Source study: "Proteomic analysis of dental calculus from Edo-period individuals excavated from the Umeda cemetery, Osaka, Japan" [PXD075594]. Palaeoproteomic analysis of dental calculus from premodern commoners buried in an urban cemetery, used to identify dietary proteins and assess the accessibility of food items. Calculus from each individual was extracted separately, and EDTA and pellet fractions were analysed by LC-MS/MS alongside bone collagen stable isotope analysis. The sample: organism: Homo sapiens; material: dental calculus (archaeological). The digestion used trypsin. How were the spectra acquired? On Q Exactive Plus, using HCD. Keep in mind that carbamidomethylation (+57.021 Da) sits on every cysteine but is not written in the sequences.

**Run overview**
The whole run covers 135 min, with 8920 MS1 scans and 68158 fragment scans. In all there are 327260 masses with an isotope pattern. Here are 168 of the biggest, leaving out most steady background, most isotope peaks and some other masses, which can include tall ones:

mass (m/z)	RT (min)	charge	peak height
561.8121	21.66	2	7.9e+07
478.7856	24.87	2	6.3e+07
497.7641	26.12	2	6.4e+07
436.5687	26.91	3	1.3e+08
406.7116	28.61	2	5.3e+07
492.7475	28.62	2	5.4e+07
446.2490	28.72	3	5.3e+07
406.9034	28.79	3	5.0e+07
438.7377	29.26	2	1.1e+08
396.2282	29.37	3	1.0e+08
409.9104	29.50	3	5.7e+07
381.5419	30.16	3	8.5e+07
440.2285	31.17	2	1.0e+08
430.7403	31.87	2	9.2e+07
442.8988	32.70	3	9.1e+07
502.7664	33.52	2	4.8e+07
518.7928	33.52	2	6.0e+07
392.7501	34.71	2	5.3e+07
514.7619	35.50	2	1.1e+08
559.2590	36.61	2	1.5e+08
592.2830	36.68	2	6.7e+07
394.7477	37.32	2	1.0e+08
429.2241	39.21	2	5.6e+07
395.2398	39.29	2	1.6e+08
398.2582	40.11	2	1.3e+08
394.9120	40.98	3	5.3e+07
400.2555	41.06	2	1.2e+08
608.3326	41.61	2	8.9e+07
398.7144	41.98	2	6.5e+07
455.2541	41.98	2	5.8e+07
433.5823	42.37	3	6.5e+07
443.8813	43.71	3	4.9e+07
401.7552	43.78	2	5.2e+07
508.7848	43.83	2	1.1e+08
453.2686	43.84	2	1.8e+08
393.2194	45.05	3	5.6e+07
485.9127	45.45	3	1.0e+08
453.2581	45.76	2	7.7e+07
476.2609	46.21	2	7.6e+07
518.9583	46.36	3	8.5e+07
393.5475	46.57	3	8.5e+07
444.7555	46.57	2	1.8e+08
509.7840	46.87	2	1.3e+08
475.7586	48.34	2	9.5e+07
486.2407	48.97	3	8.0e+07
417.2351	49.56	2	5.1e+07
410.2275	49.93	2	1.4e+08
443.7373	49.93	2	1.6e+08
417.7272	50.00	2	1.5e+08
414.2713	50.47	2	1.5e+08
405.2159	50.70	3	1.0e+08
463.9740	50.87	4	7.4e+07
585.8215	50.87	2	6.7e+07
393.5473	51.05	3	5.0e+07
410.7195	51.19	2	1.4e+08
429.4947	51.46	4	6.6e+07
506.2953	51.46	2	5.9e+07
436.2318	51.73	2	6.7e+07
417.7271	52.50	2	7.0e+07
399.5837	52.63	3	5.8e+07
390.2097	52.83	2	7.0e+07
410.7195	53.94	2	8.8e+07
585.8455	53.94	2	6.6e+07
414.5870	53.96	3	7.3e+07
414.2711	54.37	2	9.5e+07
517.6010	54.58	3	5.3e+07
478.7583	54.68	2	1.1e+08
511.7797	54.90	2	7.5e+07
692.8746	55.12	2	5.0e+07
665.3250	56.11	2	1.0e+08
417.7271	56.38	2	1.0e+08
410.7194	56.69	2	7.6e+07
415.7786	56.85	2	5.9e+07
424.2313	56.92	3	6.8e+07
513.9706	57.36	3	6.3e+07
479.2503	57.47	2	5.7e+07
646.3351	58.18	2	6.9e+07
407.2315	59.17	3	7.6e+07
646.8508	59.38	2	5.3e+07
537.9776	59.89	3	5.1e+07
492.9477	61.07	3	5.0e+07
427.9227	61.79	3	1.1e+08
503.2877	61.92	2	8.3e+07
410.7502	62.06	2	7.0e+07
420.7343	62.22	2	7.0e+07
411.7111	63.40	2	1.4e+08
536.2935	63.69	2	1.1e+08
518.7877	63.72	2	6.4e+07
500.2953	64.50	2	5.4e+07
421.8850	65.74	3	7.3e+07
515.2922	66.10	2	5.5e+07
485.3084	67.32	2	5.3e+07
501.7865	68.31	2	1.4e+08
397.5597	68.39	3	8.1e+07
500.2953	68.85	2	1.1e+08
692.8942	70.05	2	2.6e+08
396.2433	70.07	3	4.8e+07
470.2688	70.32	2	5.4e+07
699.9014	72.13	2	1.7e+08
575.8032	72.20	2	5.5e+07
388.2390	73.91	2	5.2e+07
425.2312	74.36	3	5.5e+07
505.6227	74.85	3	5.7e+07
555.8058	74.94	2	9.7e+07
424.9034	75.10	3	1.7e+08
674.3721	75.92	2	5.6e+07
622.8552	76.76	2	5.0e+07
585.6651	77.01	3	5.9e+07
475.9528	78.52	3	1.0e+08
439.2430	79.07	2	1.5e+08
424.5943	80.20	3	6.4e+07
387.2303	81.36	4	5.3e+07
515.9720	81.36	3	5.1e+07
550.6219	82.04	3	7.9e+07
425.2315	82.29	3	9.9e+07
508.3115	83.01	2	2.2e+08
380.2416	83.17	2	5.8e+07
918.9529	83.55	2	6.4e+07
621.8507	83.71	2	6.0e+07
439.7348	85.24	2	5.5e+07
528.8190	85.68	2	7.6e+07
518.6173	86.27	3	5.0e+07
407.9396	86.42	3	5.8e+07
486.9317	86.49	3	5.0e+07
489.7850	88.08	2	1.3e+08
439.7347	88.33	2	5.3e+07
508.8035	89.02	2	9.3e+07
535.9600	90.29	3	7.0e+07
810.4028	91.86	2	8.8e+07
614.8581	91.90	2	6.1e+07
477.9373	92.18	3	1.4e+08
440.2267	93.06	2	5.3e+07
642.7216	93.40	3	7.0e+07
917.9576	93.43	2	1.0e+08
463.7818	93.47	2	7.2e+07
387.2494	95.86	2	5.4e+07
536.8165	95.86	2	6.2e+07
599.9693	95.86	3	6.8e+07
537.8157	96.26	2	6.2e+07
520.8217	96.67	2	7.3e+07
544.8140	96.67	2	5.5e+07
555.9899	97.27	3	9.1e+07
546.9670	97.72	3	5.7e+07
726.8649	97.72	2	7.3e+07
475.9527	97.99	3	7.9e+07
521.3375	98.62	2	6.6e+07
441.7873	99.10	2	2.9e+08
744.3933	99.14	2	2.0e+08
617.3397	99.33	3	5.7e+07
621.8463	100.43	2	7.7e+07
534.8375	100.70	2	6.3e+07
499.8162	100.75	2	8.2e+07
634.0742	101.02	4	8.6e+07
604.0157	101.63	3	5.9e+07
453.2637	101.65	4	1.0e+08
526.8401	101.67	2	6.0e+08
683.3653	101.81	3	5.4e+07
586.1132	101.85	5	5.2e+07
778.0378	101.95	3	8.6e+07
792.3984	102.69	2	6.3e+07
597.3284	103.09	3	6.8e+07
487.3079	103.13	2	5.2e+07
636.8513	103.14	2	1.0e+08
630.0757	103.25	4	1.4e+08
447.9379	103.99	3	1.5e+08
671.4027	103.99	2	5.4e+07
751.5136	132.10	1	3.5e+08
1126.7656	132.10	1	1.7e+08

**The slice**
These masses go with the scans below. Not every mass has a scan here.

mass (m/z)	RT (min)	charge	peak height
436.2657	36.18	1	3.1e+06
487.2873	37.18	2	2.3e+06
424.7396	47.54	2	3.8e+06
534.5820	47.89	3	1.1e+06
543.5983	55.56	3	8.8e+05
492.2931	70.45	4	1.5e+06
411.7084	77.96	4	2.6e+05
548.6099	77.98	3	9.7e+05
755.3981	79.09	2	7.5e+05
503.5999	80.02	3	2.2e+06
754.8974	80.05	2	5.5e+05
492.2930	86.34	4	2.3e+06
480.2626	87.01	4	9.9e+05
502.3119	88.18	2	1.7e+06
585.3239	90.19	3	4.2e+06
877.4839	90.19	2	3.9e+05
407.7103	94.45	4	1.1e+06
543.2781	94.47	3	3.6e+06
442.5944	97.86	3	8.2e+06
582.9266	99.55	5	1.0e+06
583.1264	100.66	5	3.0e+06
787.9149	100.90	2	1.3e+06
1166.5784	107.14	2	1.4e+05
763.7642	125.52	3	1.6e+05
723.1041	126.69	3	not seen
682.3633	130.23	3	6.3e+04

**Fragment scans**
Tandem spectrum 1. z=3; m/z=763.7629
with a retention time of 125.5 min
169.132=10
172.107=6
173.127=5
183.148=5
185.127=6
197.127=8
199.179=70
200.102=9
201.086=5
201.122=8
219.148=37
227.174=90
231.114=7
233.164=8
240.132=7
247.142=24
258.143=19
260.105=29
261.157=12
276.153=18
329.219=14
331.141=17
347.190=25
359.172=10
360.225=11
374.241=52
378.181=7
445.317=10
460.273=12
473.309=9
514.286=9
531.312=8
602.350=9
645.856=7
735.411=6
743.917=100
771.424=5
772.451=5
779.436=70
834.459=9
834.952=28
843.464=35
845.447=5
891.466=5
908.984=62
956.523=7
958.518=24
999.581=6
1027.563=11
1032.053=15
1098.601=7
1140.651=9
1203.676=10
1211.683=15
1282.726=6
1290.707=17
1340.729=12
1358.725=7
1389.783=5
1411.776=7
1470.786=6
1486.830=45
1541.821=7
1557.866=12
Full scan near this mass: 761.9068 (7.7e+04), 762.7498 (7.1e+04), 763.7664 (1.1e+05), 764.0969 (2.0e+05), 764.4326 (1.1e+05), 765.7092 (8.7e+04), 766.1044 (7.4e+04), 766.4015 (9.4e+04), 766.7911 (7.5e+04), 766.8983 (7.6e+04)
Best match: LLFVMQAPVSGFARGLAALAEK
Confidence: 0.99
Fragment ions: int PV-CO = 169.132, int QA-CO = 172.107, int LA = 185.127, int PV = 197.127, a2 = 199.179, int QA = 200.102, int AE = 201.086, int FV-CO = 219.148, b2 = 227.174, int VM = 231.114, int LF-CO = 233.164, int FV = 247.142, y2-H2O = 258.143, int MQ = 260.105, int LF = 261.157, y2 = 276.153, int MQA = 331.141, y3 = 347.190, int VMQ = 359.172, int LFV = 360.225, b3 = 374.241, int FVM = 378.181, a4 = 445.317, y4 = 460.273, b4 = 473.309, y5-NH3 = 514.286, y5 = 531.312, y6 = 602.350, y13^2 = 645.856, y15-NH3^2 = 735.411, y15^2 = 743.917, y8 = 772.451, y16^2 = 779.436, y17-H2O^2 = 834.459, y17-NH3^2 = 834.952, y17^2 = 843.464, y18^2 = 908.984, y19^2 = 958.518, y20^2 = 1032.053, y12 = 1203.676, y14 = 1389.783, y15 = 1486.830, y16 = 1557.866

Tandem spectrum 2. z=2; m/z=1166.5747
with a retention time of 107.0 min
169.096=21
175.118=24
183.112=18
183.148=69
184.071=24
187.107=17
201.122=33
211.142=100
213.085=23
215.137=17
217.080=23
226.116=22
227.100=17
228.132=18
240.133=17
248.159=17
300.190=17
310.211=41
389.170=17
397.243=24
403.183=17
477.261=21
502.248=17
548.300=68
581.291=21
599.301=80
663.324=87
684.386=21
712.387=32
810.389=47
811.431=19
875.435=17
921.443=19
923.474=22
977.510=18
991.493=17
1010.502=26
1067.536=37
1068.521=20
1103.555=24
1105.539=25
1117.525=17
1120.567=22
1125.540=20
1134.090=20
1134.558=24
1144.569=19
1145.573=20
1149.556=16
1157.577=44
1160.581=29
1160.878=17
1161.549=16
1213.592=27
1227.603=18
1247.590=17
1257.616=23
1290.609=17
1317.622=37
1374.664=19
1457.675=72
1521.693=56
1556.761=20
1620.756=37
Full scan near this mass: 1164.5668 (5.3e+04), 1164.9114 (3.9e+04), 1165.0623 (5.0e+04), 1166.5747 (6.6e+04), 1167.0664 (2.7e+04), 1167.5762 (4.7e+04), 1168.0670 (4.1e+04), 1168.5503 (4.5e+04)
Best match: PIVSSDIVGM(ox)SYGSLFDATQTK
Confidence: 0.99
Fragment ions: int VS-H2O = 169.096, int SL-H2O = 183.112, a2 = 183.148, int VS = 187.107, int SL = 201.122, b2 = 211.142, y2 = 248.159, int IVS = 300.190, b3 = 310.211, b4 = 397.243, int SSDI = 403.183, y4 = 477.261, y5 = 548.300, b6-H2O = 581.291, b6 = 599.301, y6 = 663.324, a7 = 684.386, b7 = 712.387, y7 = 810.389, y8 = 923.474, y9 = 1010.502, y10 = 1067.536, prec-CH4SO^2 = 1134.558, prec-H2O^2 = 1157.577, b12-H2O = 1247.590, y12 = 1317.622, y14-CH4SO = 1457.675, y14 = 1521.693, y15 = 1620.756

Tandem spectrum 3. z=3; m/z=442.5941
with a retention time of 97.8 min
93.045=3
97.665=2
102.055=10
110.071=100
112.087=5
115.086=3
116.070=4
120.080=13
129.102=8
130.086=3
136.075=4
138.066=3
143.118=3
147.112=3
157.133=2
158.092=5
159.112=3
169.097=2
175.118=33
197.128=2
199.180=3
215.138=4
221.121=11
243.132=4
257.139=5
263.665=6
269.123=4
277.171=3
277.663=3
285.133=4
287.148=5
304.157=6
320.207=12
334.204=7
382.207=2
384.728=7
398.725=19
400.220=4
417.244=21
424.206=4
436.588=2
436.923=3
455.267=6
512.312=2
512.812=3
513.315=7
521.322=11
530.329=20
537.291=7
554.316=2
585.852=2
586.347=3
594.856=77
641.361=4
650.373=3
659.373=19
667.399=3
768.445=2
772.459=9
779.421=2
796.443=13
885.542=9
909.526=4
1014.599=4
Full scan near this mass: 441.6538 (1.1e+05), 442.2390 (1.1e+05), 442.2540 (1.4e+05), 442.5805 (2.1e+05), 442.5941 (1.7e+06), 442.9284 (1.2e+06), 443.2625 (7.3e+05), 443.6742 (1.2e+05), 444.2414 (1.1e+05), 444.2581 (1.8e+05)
Best match: HFRLLEILER
Confidence: 0.99
Fragment ions: imm. E = 102.055, imm. H = 110.071, imm. R-NH3 = 112.087, imm. F = 120.080, y1-NH3 = 158.092, y1 = 175.118, int LE-CO = 215.138, b3^2 = 221.121, int LE = 243.132, a2 = 257.139, b4^2 = 277.663, b2 = 285.133, y2 = 304.157, b5^2 = 334.204, b6^2 = 398.725, y3-NH3 = 400.220, y3 = 417.244, b3-NH3 = 424.206, prec-H2O^3 = 436.588, prec-H2O^3 isotope = 436.923, b7^2 = 455.267, y4-H2O = 512.312, y8-NH3^2 = 512.812, y8^2 = 521.322, y4 = 530.329, b4-NH3 = 537.291, b4 = 554.316, y9-H2O^2 = 585.852, y9-NH3^2 = 586.347, y9^2 = 594.856, y5-H2O = 641.361, b5-NH3 = 650.373, y5 = 659.373, b5 = 667.399, a6 = 768.445, y6 = 772.459, b6-NH3 = 779.421, b6 = 796.443, y7 = 885.542, b7 = 909.526

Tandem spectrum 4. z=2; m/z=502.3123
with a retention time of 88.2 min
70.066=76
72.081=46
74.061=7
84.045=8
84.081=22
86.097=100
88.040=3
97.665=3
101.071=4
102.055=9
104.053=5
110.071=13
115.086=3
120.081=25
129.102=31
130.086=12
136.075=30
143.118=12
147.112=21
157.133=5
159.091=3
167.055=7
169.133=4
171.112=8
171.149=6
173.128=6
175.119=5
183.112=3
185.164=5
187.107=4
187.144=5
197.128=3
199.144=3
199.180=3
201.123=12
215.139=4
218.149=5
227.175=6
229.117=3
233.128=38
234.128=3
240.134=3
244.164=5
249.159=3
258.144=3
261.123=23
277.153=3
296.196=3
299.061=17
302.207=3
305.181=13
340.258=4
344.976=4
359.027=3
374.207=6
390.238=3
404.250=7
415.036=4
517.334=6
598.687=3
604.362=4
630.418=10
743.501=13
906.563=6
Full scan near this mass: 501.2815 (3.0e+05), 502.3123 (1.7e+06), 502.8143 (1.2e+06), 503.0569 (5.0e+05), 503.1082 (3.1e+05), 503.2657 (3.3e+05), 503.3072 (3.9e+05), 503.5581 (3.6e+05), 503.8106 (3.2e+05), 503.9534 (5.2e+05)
Best match: PYILLVSAK
Confidence: 0.99
Fragment ions: imm. P = 70.066, imm. V = 72.081, imm. K-NH3 = 84.081, imm. L/I = 86.097, y1-H2O = 129.102, y1-NH3 = 130.086, imm. Y = 136.075, y1 = 147.112, int VS = 187.107, int IL-CO = 199.180, y2-NH3 = 201.123, y2 = 218.149, int IL = 227.175, a2 = 233.128, int VSA-H2O = 240.134, int YI-CO = 249.159, int VSA = 258.144, b2 = 261.123, int YI = 277.153, y3 = 305.181, int ILL = 340.258, b3 = 374.207, int YIL = 390.238, y4 = 404.250, y5 = 517.334, y6 = 630.418, y7 = 743.501, y8 = 906.563

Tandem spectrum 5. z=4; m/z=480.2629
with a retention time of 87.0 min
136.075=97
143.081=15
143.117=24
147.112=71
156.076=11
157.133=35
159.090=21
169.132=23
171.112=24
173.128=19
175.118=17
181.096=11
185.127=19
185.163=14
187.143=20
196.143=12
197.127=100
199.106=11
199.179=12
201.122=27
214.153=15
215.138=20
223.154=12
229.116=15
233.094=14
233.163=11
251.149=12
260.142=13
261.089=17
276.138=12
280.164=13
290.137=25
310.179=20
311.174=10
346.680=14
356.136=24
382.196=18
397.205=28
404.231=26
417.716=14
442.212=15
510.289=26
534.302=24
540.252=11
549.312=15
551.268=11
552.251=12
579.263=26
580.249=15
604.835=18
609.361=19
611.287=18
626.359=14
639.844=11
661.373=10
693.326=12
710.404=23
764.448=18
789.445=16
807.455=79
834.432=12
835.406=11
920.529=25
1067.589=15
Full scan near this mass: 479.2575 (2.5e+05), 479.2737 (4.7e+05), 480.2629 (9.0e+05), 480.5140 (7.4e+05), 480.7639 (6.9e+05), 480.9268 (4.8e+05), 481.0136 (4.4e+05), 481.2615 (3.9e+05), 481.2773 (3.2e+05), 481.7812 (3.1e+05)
Best match: QISMHIAAMKPTVLSYK
Confidence: 0.70
Other possibilities: QLSMHIAAMKPTVLSYK 0.30
Fragment ions for the leading candidate: imm. Y = 136.075, int AA = 143.081, y1 = 147.112, int IA-CO = 157.133, int IS-CO = 173.128, int IA = 185.127, y3^2 = 199.106, int IS = 201.122, a2 = 214.153, int HI-CO = 223.154, int HI = 251.149, int MK = 260.142, b5-H2O^2 = 290.137, b6-H2O^2 = 346.680, int SMH = 356.136, b7-H2O^2 = 382.196, y3 = 397.205, y7^2 = 404.231, b8-H2O^2 = 417.716, b4-H2O = 442.212, y4 = 510.289, b5-H2O = 579.263, b5-NH3 = 580.249, y11^2 = 604.835, y5 = 609.361, y12^2 = 661.373, y6 = 710.404, y7-H2O = 789.445, y7 = 807.455, b8-H2O = 834.432, b8-NH3 = 835.406

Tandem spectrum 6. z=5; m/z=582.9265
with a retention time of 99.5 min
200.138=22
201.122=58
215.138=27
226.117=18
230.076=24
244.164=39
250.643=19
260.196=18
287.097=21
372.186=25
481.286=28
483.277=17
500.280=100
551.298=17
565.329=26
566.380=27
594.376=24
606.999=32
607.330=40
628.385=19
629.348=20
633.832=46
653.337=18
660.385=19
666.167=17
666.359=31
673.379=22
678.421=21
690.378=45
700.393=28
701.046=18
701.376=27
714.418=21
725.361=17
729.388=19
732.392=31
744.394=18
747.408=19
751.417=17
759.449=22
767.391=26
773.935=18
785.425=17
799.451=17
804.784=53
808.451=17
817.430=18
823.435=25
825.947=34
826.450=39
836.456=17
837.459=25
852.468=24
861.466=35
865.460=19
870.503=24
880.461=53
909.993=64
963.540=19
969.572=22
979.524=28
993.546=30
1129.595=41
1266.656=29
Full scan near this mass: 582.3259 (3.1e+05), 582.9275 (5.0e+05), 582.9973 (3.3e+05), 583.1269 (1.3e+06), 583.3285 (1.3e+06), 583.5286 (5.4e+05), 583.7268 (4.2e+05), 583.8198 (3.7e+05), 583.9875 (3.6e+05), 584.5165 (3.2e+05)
Best match: VGN(deam)NLPLRNIPAGTLIHCVELKPGAGAK
Confidence: 0.30
Other possibilities: VGNN(deam)LPLRNIPAGTLIHCVELKPGAGAK 0.30; VGNNLPLRN(deam)IPAGTLIHCVELKPGAGAK 0.25
Fragment ions for the leading candidate: y2-H2O = 200.138, y2-NH3 = 201.122, int TL = 215.138, int PAG = 226.117, int N(deam)N = 230.076, y6^2 = 250.643, int GN(deam)N = 287.097, int PLRN = 481.286, y6 = 500.280, y18^3 = 606.999, y18^3 isotope = 607.330, y7 = 628.385, y12^2 = 633.832, y13^2 = 690.378, b14-NH3^2 = 701.376, y23^3 = 804.784, y16-NH3^2 = 817.430, y16^2 = 825.947, y16^2 isotope = 826.450, y17-H2O^2 = 852.468, y17^2 = 861.466, y9 = 870.503, y18^2 = 909.993, y10 = 969.572, b9 = 979.524, y11 = 1129.595, y12 = 1266.656

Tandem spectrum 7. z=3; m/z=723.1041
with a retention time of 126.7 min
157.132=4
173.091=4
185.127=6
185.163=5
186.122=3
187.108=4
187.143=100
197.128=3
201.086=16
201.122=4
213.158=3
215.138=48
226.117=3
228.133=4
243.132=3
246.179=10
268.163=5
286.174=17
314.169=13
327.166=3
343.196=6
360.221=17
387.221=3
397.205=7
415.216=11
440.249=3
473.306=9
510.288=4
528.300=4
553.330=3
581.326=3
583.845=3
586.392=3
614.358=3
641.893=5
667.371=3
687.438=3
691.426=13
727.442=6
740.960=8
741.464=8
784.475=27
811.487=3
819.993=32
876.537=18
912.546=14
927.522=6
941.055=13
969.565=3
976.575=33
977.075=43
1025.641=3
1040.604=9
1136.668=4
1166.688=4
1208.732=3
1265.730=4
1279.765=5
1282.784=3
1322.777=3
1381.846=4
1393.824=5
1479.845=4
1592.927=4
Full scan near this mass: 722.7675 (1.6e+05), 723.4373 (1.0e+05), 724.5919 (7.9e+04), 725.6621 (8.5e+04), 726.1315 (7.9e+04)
Best match: TLAELASVVTRLPQTLINVK via the M+1 peak
Confidence: 0.99
Fragment ions: int LA-CO = 157.132, int AE-CO = 173.091, int LA = 185.127, int SV = 187.108, a2 = 187.143, b2-H2O = 197.128, int AE = 201.086, int VT = 201.122, b2 = 215.138, int PQ = 226.117, int IN = 228.133, int EL = 243.132, y2 = 246.179, b3-H2O = 268.163, b3 = 286.174, int LAE = 314.169, int PQT = 327.166, y3-NH3 = 343.196, y3 = 360.221, a4 = 387.221, b4-H2O = 397.205, b4 = 415.216, int LPQT = 440.249, y4 = 473.306, b5-H2O = 510.288, b5 = 528.300, int PQTLI = 553.330, b6-H2O = 581.326, y5 = 586.392, y11^2 = 641.893, int PQTLIN = 667.371, y6 = 687.438, y12^2 = 691.426, y13^2 = 740.960, y13^2 isotope = 741.464, y14^2 = 784.475, y15-NH3^2 = 811.487, y15^2 = 819.993, y16^2 = 876.537, y8 = 912.546, y17^2 = 941.055, y18^2 = 976.575, y18^2 isotope = 977.075, y11 = 1282.784, y12 = 1381.846, b14 = 1479.845

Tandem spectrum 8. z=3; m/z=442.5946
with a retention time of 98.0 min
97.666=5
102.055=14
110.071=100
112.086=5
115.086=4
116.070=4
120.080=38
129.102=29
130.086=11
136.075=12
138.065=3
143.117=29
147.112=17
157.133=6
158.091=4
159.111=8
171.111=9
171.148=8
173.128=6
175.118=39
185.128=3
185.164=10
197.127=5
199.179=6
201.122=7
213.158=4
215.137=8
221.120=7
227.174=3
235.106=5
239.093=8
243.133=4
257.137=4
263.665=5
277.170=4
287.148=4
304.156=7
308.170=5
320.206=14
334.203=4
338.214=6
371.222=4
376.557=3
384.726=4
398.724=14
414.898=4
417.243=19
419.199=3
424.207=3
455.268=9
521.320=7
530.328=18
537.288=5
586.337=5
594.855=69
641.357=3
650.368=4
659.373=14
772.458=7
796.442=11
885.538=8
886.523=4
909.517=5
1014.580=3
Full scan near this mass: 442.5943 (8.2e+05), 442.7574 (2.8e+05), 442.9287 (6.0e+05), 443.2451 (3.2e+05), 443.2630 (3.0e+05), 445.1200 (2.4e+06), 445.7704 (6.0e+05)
Same precursor as scan 3 and at about the same time. Recurring here: that scan's y2, y3, y4, y5, y6, y7, y8^2 and y9^2.
Best match: HFRLLEILER
Confidence: 0.99
Fragment ions: imm. E = 102.055, imm. H = 110.071, imm. R-NH3 = 112.086, imm. F = 120.080, y1-NH3 = 158.091, y1 = 175.118, int LL-CO = 199.179, int LE-CO = 215.137, b3^2 = 221.120, int LL = 227.174, int LE = 243.133, a2 = 257.137, y2 = 304.156, b5^2 = 334.203, b6^2 = 398.724, y3 = 417.243, b3-NH3 = 424.207, b7^2 = 455.268, y8^2 = 521.320, y4 = 530.328, b4-NH3 = 537.288, y9-NH3^2 = 586.337, y9^2 = 594.855, y5-H2O = 641.357, b5-NH3 = 650.368, y5 = 659.373, y6 = 772.458, b6 = 796.442, y7 = 885.538, b7 = 909.517

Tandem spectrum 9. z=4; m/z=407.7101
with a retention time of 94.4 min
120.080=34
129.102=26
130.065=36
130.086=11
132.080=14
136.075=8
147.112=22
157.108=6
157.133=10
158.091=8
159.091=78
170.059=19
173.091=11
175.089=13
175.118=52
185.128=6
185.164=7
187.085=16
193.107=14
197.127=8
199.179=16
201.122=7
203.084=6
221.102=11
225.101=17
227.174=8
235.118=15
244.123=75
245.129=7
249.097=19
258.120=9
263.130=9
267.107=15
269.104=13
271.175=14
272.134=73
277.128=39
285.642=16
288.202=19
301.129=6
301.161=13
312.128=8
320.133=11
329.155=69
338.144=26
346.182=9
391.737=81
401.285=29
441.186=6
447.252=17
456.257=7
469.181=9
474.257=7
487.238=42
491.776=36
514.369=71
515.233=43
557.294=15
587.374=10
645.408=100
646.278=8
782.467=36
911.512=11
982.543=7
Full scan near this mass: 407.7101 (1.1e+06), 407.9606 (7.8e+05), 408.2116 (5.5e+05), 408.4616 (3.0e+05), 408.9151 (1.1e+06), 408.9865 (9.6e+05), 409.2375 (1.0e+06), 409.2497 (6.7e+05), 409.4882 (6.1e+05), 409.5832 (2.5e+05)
Best match: RDGWMAEHMLILR
Confidence: 0.99
Fragment ions: y1-H2O = 157.108, y1-NH3 = 158.091, imm. W = 159.091, int MA-CO = 175.089, y1 = 175.118, int LI-CO = 199.179, int MA = 203.084, int LI = 227.174, int ML = 245.129, int EH-H2O = 249.097, b4^2 = 258.120, int EH = 267.107, int HM = 269.104, y2-NH3 = 271.175, b2 = 272.134, y2 = 288.202, a3 = 301.161, b3-NH3 = 312.128, int AEH-H2O = 320.133, b3 = 329.155, int AEH = 338.144, y6^2 = 391.737, y3 = 401.285, y7-H2O^2 = 447.252, y7^2 = 456.257, int MAEH = 469.181, a4 = 487.238, y8^2 = 491.776, y4 = 514.369, b4 = 515.233, y9^2 = 557.294, y5 = 645.408, b5 = 646.278, y6 = 782.467, y7 = 911.512, y8 = 982.543

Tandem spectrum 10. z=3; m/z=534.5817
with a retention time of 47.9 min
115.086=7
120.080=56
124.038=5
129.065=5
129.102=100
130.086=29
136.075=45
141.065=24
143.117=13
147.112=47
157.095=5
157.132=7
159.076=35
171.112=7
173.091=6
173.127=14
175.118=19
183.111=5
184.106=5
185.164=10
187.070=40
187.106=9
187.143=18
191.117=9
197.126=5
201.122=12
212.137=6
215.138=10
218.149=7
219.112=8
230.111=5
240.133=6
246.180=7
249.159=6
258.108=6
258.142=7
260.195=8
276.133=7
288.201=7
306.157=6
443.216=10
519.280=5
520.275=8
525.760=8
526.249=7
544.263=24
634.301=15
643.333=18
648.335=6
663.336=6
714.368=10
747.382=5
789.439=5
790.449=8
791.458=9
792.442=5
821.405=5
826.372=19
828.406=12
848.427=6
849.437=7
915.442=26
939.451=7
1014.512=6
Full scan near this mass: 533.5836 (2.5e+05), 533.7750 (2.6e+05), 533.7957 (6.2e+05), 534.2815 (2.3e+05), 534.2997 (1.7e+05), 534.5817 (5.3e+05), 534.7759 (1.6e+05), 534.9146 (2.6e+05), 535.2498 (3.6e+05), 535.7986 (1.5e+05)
Best match: GEAGTGDVSNAVTHMR
Confidence: 0.99
Fragment ions: a2 = 159.076, y1 = 175.118, b2 = 187.070, a3 = 230.111, b3 = 258.108, y2 = 306.157, y3 = 443.216, y4-H2O = 526.249, y4 = 544.263, y5 = 643.333, y6 = 714.368, y7 = 828.406, y8 = 915.442, y9 = 1014.512

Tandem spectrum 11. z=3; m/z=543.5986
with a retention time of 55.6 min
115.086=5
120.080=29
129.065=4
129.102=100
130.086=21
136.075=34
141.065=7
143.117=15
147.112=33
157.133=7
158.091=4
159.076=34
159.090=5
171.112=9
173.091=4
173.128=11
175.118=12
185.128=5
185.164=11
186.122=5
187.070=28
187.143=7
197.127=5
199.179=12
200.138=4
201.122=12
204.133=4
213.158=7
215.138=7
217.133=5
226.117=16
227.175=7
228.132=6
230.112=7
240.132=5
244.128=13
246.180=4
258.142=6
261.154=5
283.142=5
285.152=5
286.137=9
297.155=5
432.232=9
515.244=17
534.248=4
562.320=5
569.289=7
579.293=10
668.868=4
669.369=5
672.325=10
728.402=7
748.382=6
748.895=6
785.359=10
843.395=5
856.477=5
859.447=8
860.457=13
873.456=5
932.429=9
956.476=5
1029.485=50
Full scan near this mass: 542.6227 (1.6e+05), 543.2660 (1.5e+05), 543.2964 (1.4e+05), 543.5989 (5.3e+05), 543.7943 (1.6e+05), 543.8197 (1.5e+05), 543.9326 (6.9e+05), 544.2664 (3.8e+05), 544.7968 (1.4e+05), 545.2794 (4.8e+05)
Best match: DAVADKPFSEHWAR
Confidence: 0.99
Fragment ions: imm. F = 120.080, y1-NH3 = 158.091, a2 = 159.076, imm. W = 159.090, y1 = 175.118, b2 = 187.070, a3 = 258.142, y4^2 = 285.152, b3 = 286.137, y3 = 432.232, y8^2 = 515.244, y4 = 569.289, y9^2 = 579.293, y11^2 = 672.325, y6 = 785.359, y7 = 932.429, y8 = 1029.485

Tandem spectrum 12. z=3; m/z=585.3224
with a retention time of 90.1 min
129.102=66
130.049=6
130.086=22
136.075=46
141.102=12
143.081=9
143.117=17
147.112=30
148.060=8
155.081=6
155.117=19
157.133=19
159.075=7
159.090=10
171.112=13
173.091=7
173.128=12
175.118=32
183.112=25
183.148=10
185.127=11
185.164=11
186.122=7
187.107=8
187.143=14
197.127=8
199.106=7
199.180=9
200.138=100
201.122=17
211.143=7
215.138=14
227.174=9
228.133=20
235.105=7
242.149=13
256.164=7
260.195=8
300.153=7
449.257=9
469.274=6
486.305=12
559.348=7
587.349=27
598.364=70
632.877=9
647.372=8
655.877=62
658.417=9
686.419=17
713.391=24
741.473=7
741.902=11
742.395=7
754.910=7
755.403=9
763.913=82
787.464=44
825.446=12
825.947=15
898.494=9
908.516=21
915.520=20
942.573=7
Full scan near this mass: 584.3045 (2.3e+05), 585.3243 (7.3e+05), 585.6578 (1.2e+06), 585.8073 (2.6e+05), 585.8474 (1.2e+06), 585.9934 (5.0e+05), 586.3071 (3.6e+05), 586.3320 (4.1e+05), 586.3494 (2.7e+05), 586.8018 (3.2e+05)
Best match: NITDDGRIQAALPTLR
Confidence: 0.90
Fragment ions: y1 = 175.118, y3-H2O^2 = 186.122, a2 = 200.138, b2 = 228.133, int AAL = 256.164, y4-NH3 = 469.274, y4 = 486.305, y11^2 = 598.364, y12^2 = 655.877, y13^2 = 713.391, y14-H2O^2 = 754.910, y14-NH3^2 = 755.403, y14^2 = 763.913

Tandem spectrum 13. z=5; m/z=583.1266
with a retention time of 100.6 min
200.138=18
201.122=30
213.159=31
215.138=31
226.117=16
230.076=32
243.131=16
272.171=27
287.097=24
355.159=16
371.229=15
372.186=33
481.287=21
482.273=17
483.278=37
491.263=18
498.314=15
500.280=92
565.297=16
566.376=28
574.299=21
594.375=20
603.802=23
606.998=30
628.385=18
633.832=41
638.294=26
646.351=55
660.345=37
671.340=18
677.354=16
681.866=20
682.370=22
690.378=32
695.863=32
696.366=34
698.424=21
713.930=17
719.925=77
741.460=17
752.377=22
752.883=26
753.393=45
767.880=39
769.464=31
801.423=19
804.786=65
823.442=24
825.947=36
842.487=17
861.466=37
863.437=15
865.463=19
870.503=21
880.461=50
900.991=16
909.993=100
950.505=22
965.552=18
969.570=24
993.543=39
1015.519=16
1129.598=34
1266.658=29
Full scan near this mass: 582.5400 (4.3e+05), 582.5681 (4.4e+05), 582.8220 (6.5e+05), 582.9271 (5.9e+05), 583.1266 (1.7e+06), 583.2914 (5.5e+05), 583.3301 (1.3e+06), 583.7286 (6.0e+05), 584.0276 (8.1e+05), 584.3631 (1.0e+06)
Best match: VGN(deam)NLPLRNIPAGTLIHCVELKPGAGAK via the M+1 peak
Confidence: 0.35
Other possibilities: VGNN(deam)LPLRNIPAGTLIHCVELKPGAGAK via the M+1 peak 0.30; VGNNLPLRN(deam)IPAGTLIHCVELKPGAGAK via the M+1 peak 0.20
Fragment ions for the leading candidate: y2-H2O = 200.138, y2-NH3 = 201.122, int PAG = 226.117, int GN(deam)N = 287.097, y8^2 = 371.229, int PLRN = 481.287, y6 = 500.280, y11^2 = 565.297, y18^3 = 606.998, y12^2 = 633.832, y13-NH3^2 = 681.866, y13-NH3^2 isotope = 682.370, y13^2 = 690.378, y8 = 741.460, y23^3 = 804.786, y16^2 = 825.947, y24^3 = 842.487, y17^2 = 861.466, y9 = 870.503, y18-H2O^2 = 900.991, y18^2 = 909.993, y10 = 969.570, y11 = 1129.598, y12 = 1266.658

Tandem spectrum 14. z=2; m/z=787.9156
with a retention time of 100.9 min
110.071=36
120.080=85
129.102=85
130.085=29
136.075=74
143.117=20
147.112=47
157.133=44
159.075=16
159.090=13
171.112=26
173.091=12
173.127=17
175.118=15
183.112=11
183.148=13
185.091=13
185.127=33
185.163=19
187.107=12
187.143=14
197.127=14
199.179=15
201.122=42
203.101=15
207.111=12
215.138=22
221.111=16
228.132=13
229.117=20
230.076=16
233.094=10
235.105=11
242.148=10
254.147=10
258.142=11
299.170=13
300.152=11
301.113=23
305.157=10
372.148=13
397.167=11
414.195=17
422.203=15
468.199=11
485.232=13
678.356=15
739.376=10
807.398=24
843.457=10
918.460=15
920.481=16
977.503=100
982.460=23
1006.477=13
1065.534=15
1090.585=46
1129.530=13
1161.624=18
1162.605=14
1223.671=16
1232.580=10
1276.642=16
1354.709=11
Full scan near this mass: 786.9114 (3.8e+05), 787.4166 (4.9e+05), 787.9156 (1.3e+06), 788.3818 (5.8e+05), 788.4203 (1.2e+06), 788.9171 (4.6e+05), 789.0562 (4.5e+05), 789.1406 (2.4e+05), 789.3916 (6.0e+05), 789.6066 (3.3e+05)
Best match: ALNDALGIERGLMTT
Confidence: 0.99
Fragment ions: a2 = 157.133, b2 = 185.127, y2-H2O = 203.101, y2 = 221.111, int ALG = 242.148, b3 = 299.170, int DAL = 300.152, int NDA = 301.113, b4-NH3 = 397.167, b4 = 414.195, b5 = 485.232, y6 = 678.356, y7 = 807.398, y8 = 920.481, y9 = 977.503, y10 = 1090.585, y11 = 1161.624, b12 = 1223.671, y12 = 1276.642, b13 = 1354.709

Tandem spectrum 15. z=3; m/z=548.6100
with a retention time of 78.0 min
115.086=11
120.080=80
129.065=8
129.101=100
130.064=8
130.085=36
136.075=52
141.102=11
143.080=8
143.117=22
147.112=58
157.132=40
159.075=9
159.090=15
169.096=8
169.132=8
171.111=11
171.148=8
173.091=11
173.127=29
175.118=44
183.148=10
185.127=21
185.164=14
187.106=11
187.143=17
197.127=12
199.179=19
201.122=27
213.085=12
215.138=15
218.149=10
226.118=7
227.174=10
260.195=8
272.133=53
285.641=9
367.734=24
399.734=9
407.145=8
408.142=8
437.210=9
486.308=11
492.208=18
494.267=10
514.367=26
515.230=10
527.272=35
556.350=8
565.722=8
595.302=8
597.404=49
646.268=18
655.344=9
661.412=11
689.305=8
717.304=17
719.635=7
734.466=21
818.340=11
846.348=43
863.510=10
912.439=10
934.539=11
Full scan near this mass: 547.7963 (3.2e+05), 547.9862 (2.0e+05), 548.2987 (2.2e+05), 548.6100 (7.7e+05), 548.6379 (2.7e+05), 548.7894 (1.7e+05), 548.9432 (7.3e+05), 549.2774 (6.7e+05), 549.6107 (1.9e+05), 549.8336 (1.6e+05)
Compared with scan 9, the neutral mass is about 16.00 Da heavier. Recurring here: scan 9's b2, b4, b5, y1 and y4. Moved by the same mass, divided by the ion's charge: scan 9's y5 to 661.412, y6^2 to 399.734.
Best match: RDGWMAEHM(ox)LILR
Confidence: 0.99
Fragment ions: imm. W = 159.090, y1 = 175.118, b2 = 272.133, y6-CH4SO^2 = 367.734, y6^2 = 399.734, b8^2 = 492.208, y4 = 514.367, b4 = 515.230, prec-CH4SO^3 = 527.272, b9^2 = 565.722, y5-CH4SO = 597.404, b5 = 646.268, y5 = 661.412, b6 = 717.304, y6-CH4SO = 734.466, b7 = 846.348, y8-CH4SO = 934.539

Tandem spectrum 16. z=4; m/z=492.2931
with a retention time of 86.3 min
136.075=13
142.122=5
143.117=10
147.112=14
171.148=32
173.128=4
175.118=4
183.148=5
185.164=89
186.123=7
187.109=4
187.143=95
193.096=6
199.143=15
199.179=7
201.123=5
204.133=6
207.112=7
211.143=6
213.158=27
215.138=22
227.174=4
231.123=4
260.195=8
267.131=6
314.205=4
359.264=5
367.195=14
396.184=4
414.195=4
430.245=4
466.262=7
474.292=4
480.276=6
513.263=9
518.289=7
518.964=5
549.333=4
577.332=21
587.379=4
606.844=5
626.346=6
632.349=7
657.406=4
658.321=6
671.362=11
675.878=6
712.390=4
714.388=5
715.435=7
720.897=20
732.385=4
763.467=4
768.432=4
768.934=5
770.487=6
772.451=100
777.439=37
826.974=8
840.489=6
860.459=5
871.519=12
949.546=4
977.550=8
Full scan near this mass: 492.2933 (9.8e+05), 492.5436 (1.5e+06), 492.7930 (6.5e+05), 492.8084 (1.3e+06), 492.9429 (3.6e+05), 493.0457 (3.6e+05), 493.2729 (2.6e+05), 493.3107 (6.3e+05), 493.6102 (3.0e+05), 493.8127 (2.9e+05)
Best match: TIVVLVEDRVKHPLYGK
Confidence: 0.99
Fragment ions: imm. Y = 136.075, y1 = 147.112, y2-H2O = 186.123, y2-NH3 = 187.109, a2 = 187.143, y2 = 204.133, b2 = 215.138, b3 = 314.205, y3 = 367.195, y4 = 480.276, y9^2 = 549.333, y5 = 577.332, y10^2 = 606.844, y11^2 = 671.362, y12-NH3^2 = 712.390, y6 = 714.388, y12^2 = 720.897, y13-H2O^2 = 768.432, y13-H2O^2 isotope = 768.934, y13^2 = 777.439, y14^2 = 826.974

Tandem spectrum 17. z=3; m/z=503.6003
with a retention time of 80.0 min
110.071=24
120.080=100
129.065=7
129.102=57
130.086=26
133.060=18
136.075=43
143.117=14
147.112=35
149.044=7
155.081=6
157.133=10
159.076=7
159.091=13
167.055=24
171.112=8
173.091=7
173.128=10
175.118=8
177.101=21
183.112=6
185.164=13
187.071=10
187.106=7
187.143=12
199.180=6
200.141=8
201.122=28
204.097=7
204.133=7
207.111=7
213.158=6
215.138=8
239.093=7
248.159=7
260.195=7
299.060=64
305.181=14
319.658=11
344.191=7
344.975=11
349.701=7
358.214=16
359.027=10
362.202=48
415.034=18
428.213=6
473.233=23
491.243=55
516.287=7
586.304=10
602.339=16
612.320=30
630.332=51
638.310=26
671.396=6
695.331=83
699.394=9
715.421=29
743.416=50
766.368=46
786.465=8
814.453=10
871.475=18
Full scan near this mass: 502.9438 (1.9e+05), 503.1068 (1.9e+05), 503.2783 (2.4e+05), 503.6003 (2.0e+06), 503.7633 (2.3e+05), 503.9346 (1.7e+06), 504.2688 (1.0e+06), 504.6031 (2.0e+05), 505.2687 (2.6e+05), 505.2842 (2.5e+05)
Best match: WRVSTLAGFEGGTK
Confidence: 0.99
Fragment ions: imm. F = 120.080, int AG = 129.065, y1-H2O = 129.102, y1-NH3 = 130.086, y1 = 147.112, int GT = 159.076, imm. W = 159.091, y4-NH3^2 = 173.091, int EG = 187.071, int VS = 187.106, int TL-CO = 187.143, int TL = 215.138, y2 = 248.159, y3 = 305.181, y6^2 = 319.658, y4-H2O = 344.191, y4 = 362.202, y5-H2O = 473.233, y5 = 491.243, a5 = 602.339, b5-H2O = 612.320, b5 = 630.332, y6 = 638.310, y7 = 695.331, a6 = 715.421, b6 = 743.416, y8 = 766.368, b7 = 814.453, b8 = 871.475

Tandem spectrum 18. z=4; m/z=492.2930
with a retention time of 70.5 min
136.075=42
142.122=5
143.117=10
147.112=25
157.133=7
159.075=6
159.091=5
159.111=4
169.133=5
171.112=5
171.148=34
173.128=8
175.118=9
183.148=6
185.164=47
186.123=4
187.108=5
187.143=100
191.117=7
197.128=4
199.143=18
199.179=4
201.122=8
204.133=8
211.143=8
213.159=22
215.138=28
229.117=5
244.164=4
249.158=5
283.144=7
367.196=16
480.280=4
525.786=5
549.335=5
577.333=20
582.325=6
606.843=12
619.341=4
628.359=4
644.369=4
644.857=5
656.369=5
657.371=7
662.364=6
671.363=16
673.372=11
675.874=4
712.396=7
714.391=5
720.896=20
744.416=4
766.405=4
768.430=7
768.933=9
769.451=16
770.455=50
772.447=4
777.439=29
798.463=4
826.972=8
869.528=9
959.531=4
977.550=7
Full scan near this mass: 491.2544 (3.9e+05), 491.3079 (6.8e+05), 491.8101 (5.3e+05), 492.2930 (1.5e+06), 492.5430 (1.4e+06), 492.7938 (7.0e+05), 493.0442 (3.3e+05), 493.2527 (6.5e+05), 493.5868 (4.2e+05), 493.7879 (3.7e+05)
The same precursor as scan 16, but 16 min earlier. The peaks in common include that scan's y5, y6, y9^2, y10^2, y11^2, y12^2, y13^2 and y14^2.
Best match: TIVVLVEDRVKHPLYGK
Confidence: 0.99
Fragment ions: imm. Y = 136.075, y1 = 147.112, int VV-CO = 171.148, int PL-CO = 183.148, int IV-CO = 185.164, y2-H2O = 186.123, y2-NH3 = 187.108, a2 = 187.143, b2-H2O = 197.128, int VV = 199.143, int VE-CO = 201.122, y2 = 204.133, int PL = 211.143, int IV = 213.159, b2 = 215.138, int VE = 229.117, y3 = 367.196, y4 = 480.280, y9^2 = 549.335, y5 = 577.333, y10^2 = 606.843, y11-H2O^2 = 662.364, y11^2 = 671.363, y6 = 714.391, y12^2 = 720.896, y13-H2O^2 = 768.430, y13-NH3^2 = 768.933, y13^2 = 777.439, y14^2 = 826.972

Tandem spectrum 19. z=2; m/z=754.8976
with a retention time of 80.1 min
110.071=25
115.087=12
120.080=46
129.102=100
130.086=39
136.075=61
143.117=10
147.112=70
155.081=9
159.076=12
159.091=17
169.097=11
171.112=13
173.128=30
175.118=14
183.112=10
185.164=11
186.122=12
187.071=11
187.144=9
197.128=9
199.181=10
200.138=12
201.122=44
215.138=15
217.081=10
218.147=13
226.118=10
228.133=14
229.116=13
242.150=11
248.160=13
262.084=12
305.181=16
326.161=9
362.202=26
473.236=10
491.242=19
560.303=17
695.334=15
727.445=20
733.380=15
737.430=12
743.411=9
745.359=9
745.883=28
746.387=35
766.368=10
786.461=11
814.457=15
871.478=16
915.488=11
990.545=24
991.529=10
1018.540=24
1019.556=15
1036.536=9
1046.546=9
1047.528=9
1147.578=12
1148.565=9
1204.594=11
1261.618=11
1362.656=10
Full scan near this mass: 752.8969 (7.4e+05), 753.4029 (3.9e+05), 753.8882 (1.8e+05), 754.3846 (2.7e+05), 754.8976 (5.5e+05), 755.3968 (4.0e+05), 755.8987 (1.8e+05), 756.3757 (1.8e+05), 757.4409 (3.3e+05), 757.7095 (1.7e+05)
Same neutral mass as scan 17, in a different charge state and at about the same time. The peaks in common include scan 17's b8, y1, y2, y3, y4, y5, y7 and y8.
Best match: WRVSTLAGFEGGTK
Confidence: 0.99
Fragment ions: imm. F = 120.080, y1-H2O = 129.102, y1-NH3 = 130.086, y1 = 147.112, imm. W = 159.091, int LAG = 242.150, y2 = 248.160, y3 = 305.181, b2-NH3 = 326.161, y4 = 362.202, y5-H2O = 473.236, y5 = 491.242, y7 = 695.334, b6 = 743.411, prec-H2O^2 = 745.883, prec-NH3^2 = 746.387, y8 = 766.368, a7 = 786.461, b7 = 814.457, b8 = 871.478, a9 = 990.545, b9 = 1018.540, b10 = 1147.578, y12-H2O = 1148.565, b11 = 1204.594, b12 = 1261.618, b13 = 1362.656

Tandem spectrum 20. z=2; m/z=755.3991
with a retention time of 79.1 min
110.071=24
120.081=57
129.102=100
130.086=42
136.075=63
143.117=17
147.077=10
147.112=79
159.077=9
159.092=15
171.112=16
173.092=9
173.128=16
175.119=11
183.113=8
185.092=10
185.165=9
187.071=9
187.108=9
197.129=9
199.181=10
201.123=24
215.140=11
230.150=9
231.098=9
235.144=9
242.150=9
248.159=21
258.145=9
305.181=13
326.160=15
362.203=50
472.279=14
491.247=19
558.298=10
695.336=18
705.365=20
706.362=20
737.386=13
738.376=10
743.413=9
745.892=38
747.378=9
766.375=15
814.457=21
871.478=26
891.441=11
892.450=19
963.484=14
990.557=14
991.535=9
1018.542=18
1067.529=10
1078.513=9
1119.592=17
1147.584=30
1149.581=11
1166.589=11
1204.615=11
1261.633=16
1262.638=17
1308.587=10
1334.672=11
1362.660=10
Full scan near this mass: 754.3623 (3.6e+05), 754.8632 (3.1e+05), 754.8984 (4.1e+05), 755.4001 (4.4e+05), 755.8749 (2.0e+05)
Best match: WRVSTLAGFEGGTK via the M+1 peak
Confidence: 0.99
Fragment ions: imm. F = 120.081, y1-H2O = 129.102, y1-NH3 = 130.086, y1 = 147.112, int GT = 159.077, imm. W = 159.092, int EG = 187.071, int VS = 187.108, int TL-H2O = 197.129, int TL = 215.140, y2-H2O = 230.150, int LAG = 242.150, y2 = 248.159, y3 = 305.181, b2-NH3 = 326.160, y4 = 362.203, y5 = 491.247, y7 = 695.336, b6 = 743.413, prec-H2O^2 = 745.892, y8 = 766.375, b7 = 814.457, b8 = 871.478, y10-NH3 = 963.484, b9 = 1018.542, y11 = 1067.529, a10 = 1119.592, b10 = 1147.584, y12-NH3 = 1149.581, y12 = 1166.589, b11 = 1204.615, b12 = 1261.633, b12 isotope = 1262.638, b13 = 1362.660

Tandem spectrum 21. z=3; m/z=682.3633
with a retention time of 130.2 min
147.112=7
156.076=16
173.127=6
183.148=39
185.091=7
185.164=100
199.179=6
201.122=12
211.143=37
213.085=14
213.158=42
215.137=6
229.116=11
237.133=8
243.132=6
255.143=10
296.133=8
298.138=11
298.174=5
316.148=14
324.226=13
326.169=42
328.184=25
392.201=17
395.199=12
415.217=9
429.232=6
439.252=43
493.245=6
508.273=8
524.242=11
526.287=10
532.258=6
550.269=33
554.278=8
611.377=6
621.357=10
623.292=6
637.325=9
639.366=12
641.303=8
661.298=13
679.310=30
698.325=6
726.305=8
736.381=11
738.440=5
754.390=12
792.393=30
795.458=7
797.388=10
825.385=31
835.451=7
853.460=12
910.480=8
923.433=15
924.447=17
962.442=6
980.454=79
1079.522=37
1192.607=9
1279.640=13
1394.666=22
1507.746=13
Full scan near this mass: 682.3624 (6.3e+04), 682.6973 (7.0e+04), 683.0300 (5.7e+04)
Best match: VLDPIIDSLVGMLEGTHVH
Confidence: 0.99
Fragment ions: y1 = 156.076, int SL-CO = 173.127, int PI-CO = 183.148, int DP-CO = 185.091, a2 = 185.164, int SL = 201.122, int PI = 211.143, int DP = 213.085, b2 = 213.158, int LE-CO = 215.137, int LD = 229.116, y2-H2O = 237.133, int LE = 243.132, y2 = 255.143, int GTH = 296.133, int IDS-H2O = 298.138, int IDS = 316.148, int PII = 324.226, int LDP = 326.169, b3 = 328.184, y3 = 392.201, int GTHV = 395.199, int DSLV = 415.217, int IIDS = 429.232, int LDPI = 439.252, y4 = 493.245, int PIIDS = 526.287, y5-H2O = 532.258, y5 = 550.269, int PIIDSL = 639.366, y6-H2O = 661.298, y6 = 679.310, y7 = 792.393, b8-H2O = 835.451, b8 = 853.460, y8 = 923.433, y9-H2O = 962.442, y9 = 980.454, y10 = 1079.522, y11 = 1192.607, y12 = 1279.640, y13 = 1394.666, y14 = 1507.746

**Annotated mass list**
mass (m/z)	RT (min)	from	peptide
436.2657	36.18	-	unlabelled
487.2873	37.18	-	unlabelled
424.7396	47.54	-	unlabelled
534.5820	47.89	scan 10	GEAGTGDVSNAVTHMR
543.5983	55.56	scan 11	DAVADKPFSEHWAR
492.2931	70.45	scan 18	TIVVLVEDRVKHPLYGK
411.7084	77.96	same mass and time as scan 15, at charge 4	RDGWMAEHM(ox)LILR
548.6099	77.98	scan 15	RDGWMAEHM(ox)LILR
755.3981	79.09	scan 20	WRVSTLAGFEGGTK via the M+1 peak
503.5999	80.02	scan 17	WRVSTLAGFEGGTK
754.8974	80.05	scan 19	WRVSTLAGFEGGTK
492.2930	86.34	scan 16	TIVVLVEDRVKHPLYGK
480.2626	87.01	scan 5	QISMHIAAMKPTVLSYK (I or L uncertain)
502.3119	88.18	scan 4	PYILLVSAK
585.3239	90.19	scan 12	NITDDGRIQAALPTLR
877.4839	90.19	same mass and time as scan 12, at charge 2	NITDDGRIQAALPTLR
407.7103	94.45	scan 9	RDGWMAEHMLILR
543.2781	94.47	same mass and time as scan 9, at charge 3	RDGWMAEHMLILR
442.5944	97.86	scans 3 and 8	HFRLLEILER
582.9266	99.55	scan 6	VGN(deam)NLPLRNIPAGTLIHCVELKPGAGAK (uncertain)
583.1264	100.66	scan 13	VGN(deam)NLPLRNIPAGTLIHCVELKPGAGAK via the M+1 peak (uncertain)
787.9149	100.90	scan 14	ALNDALGIERGLMTT
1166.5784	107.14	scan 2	PIVSSDIVGM(ox)SYGSLFDATQTK
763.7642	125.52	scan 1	LLFVMQAPVSGFARGLAALAEK
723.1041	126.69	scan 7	TLAELASVVTRLPQTLINVK via the M+1 peak
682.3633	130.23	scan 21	VLDPIIDSLVGMLEGTHVH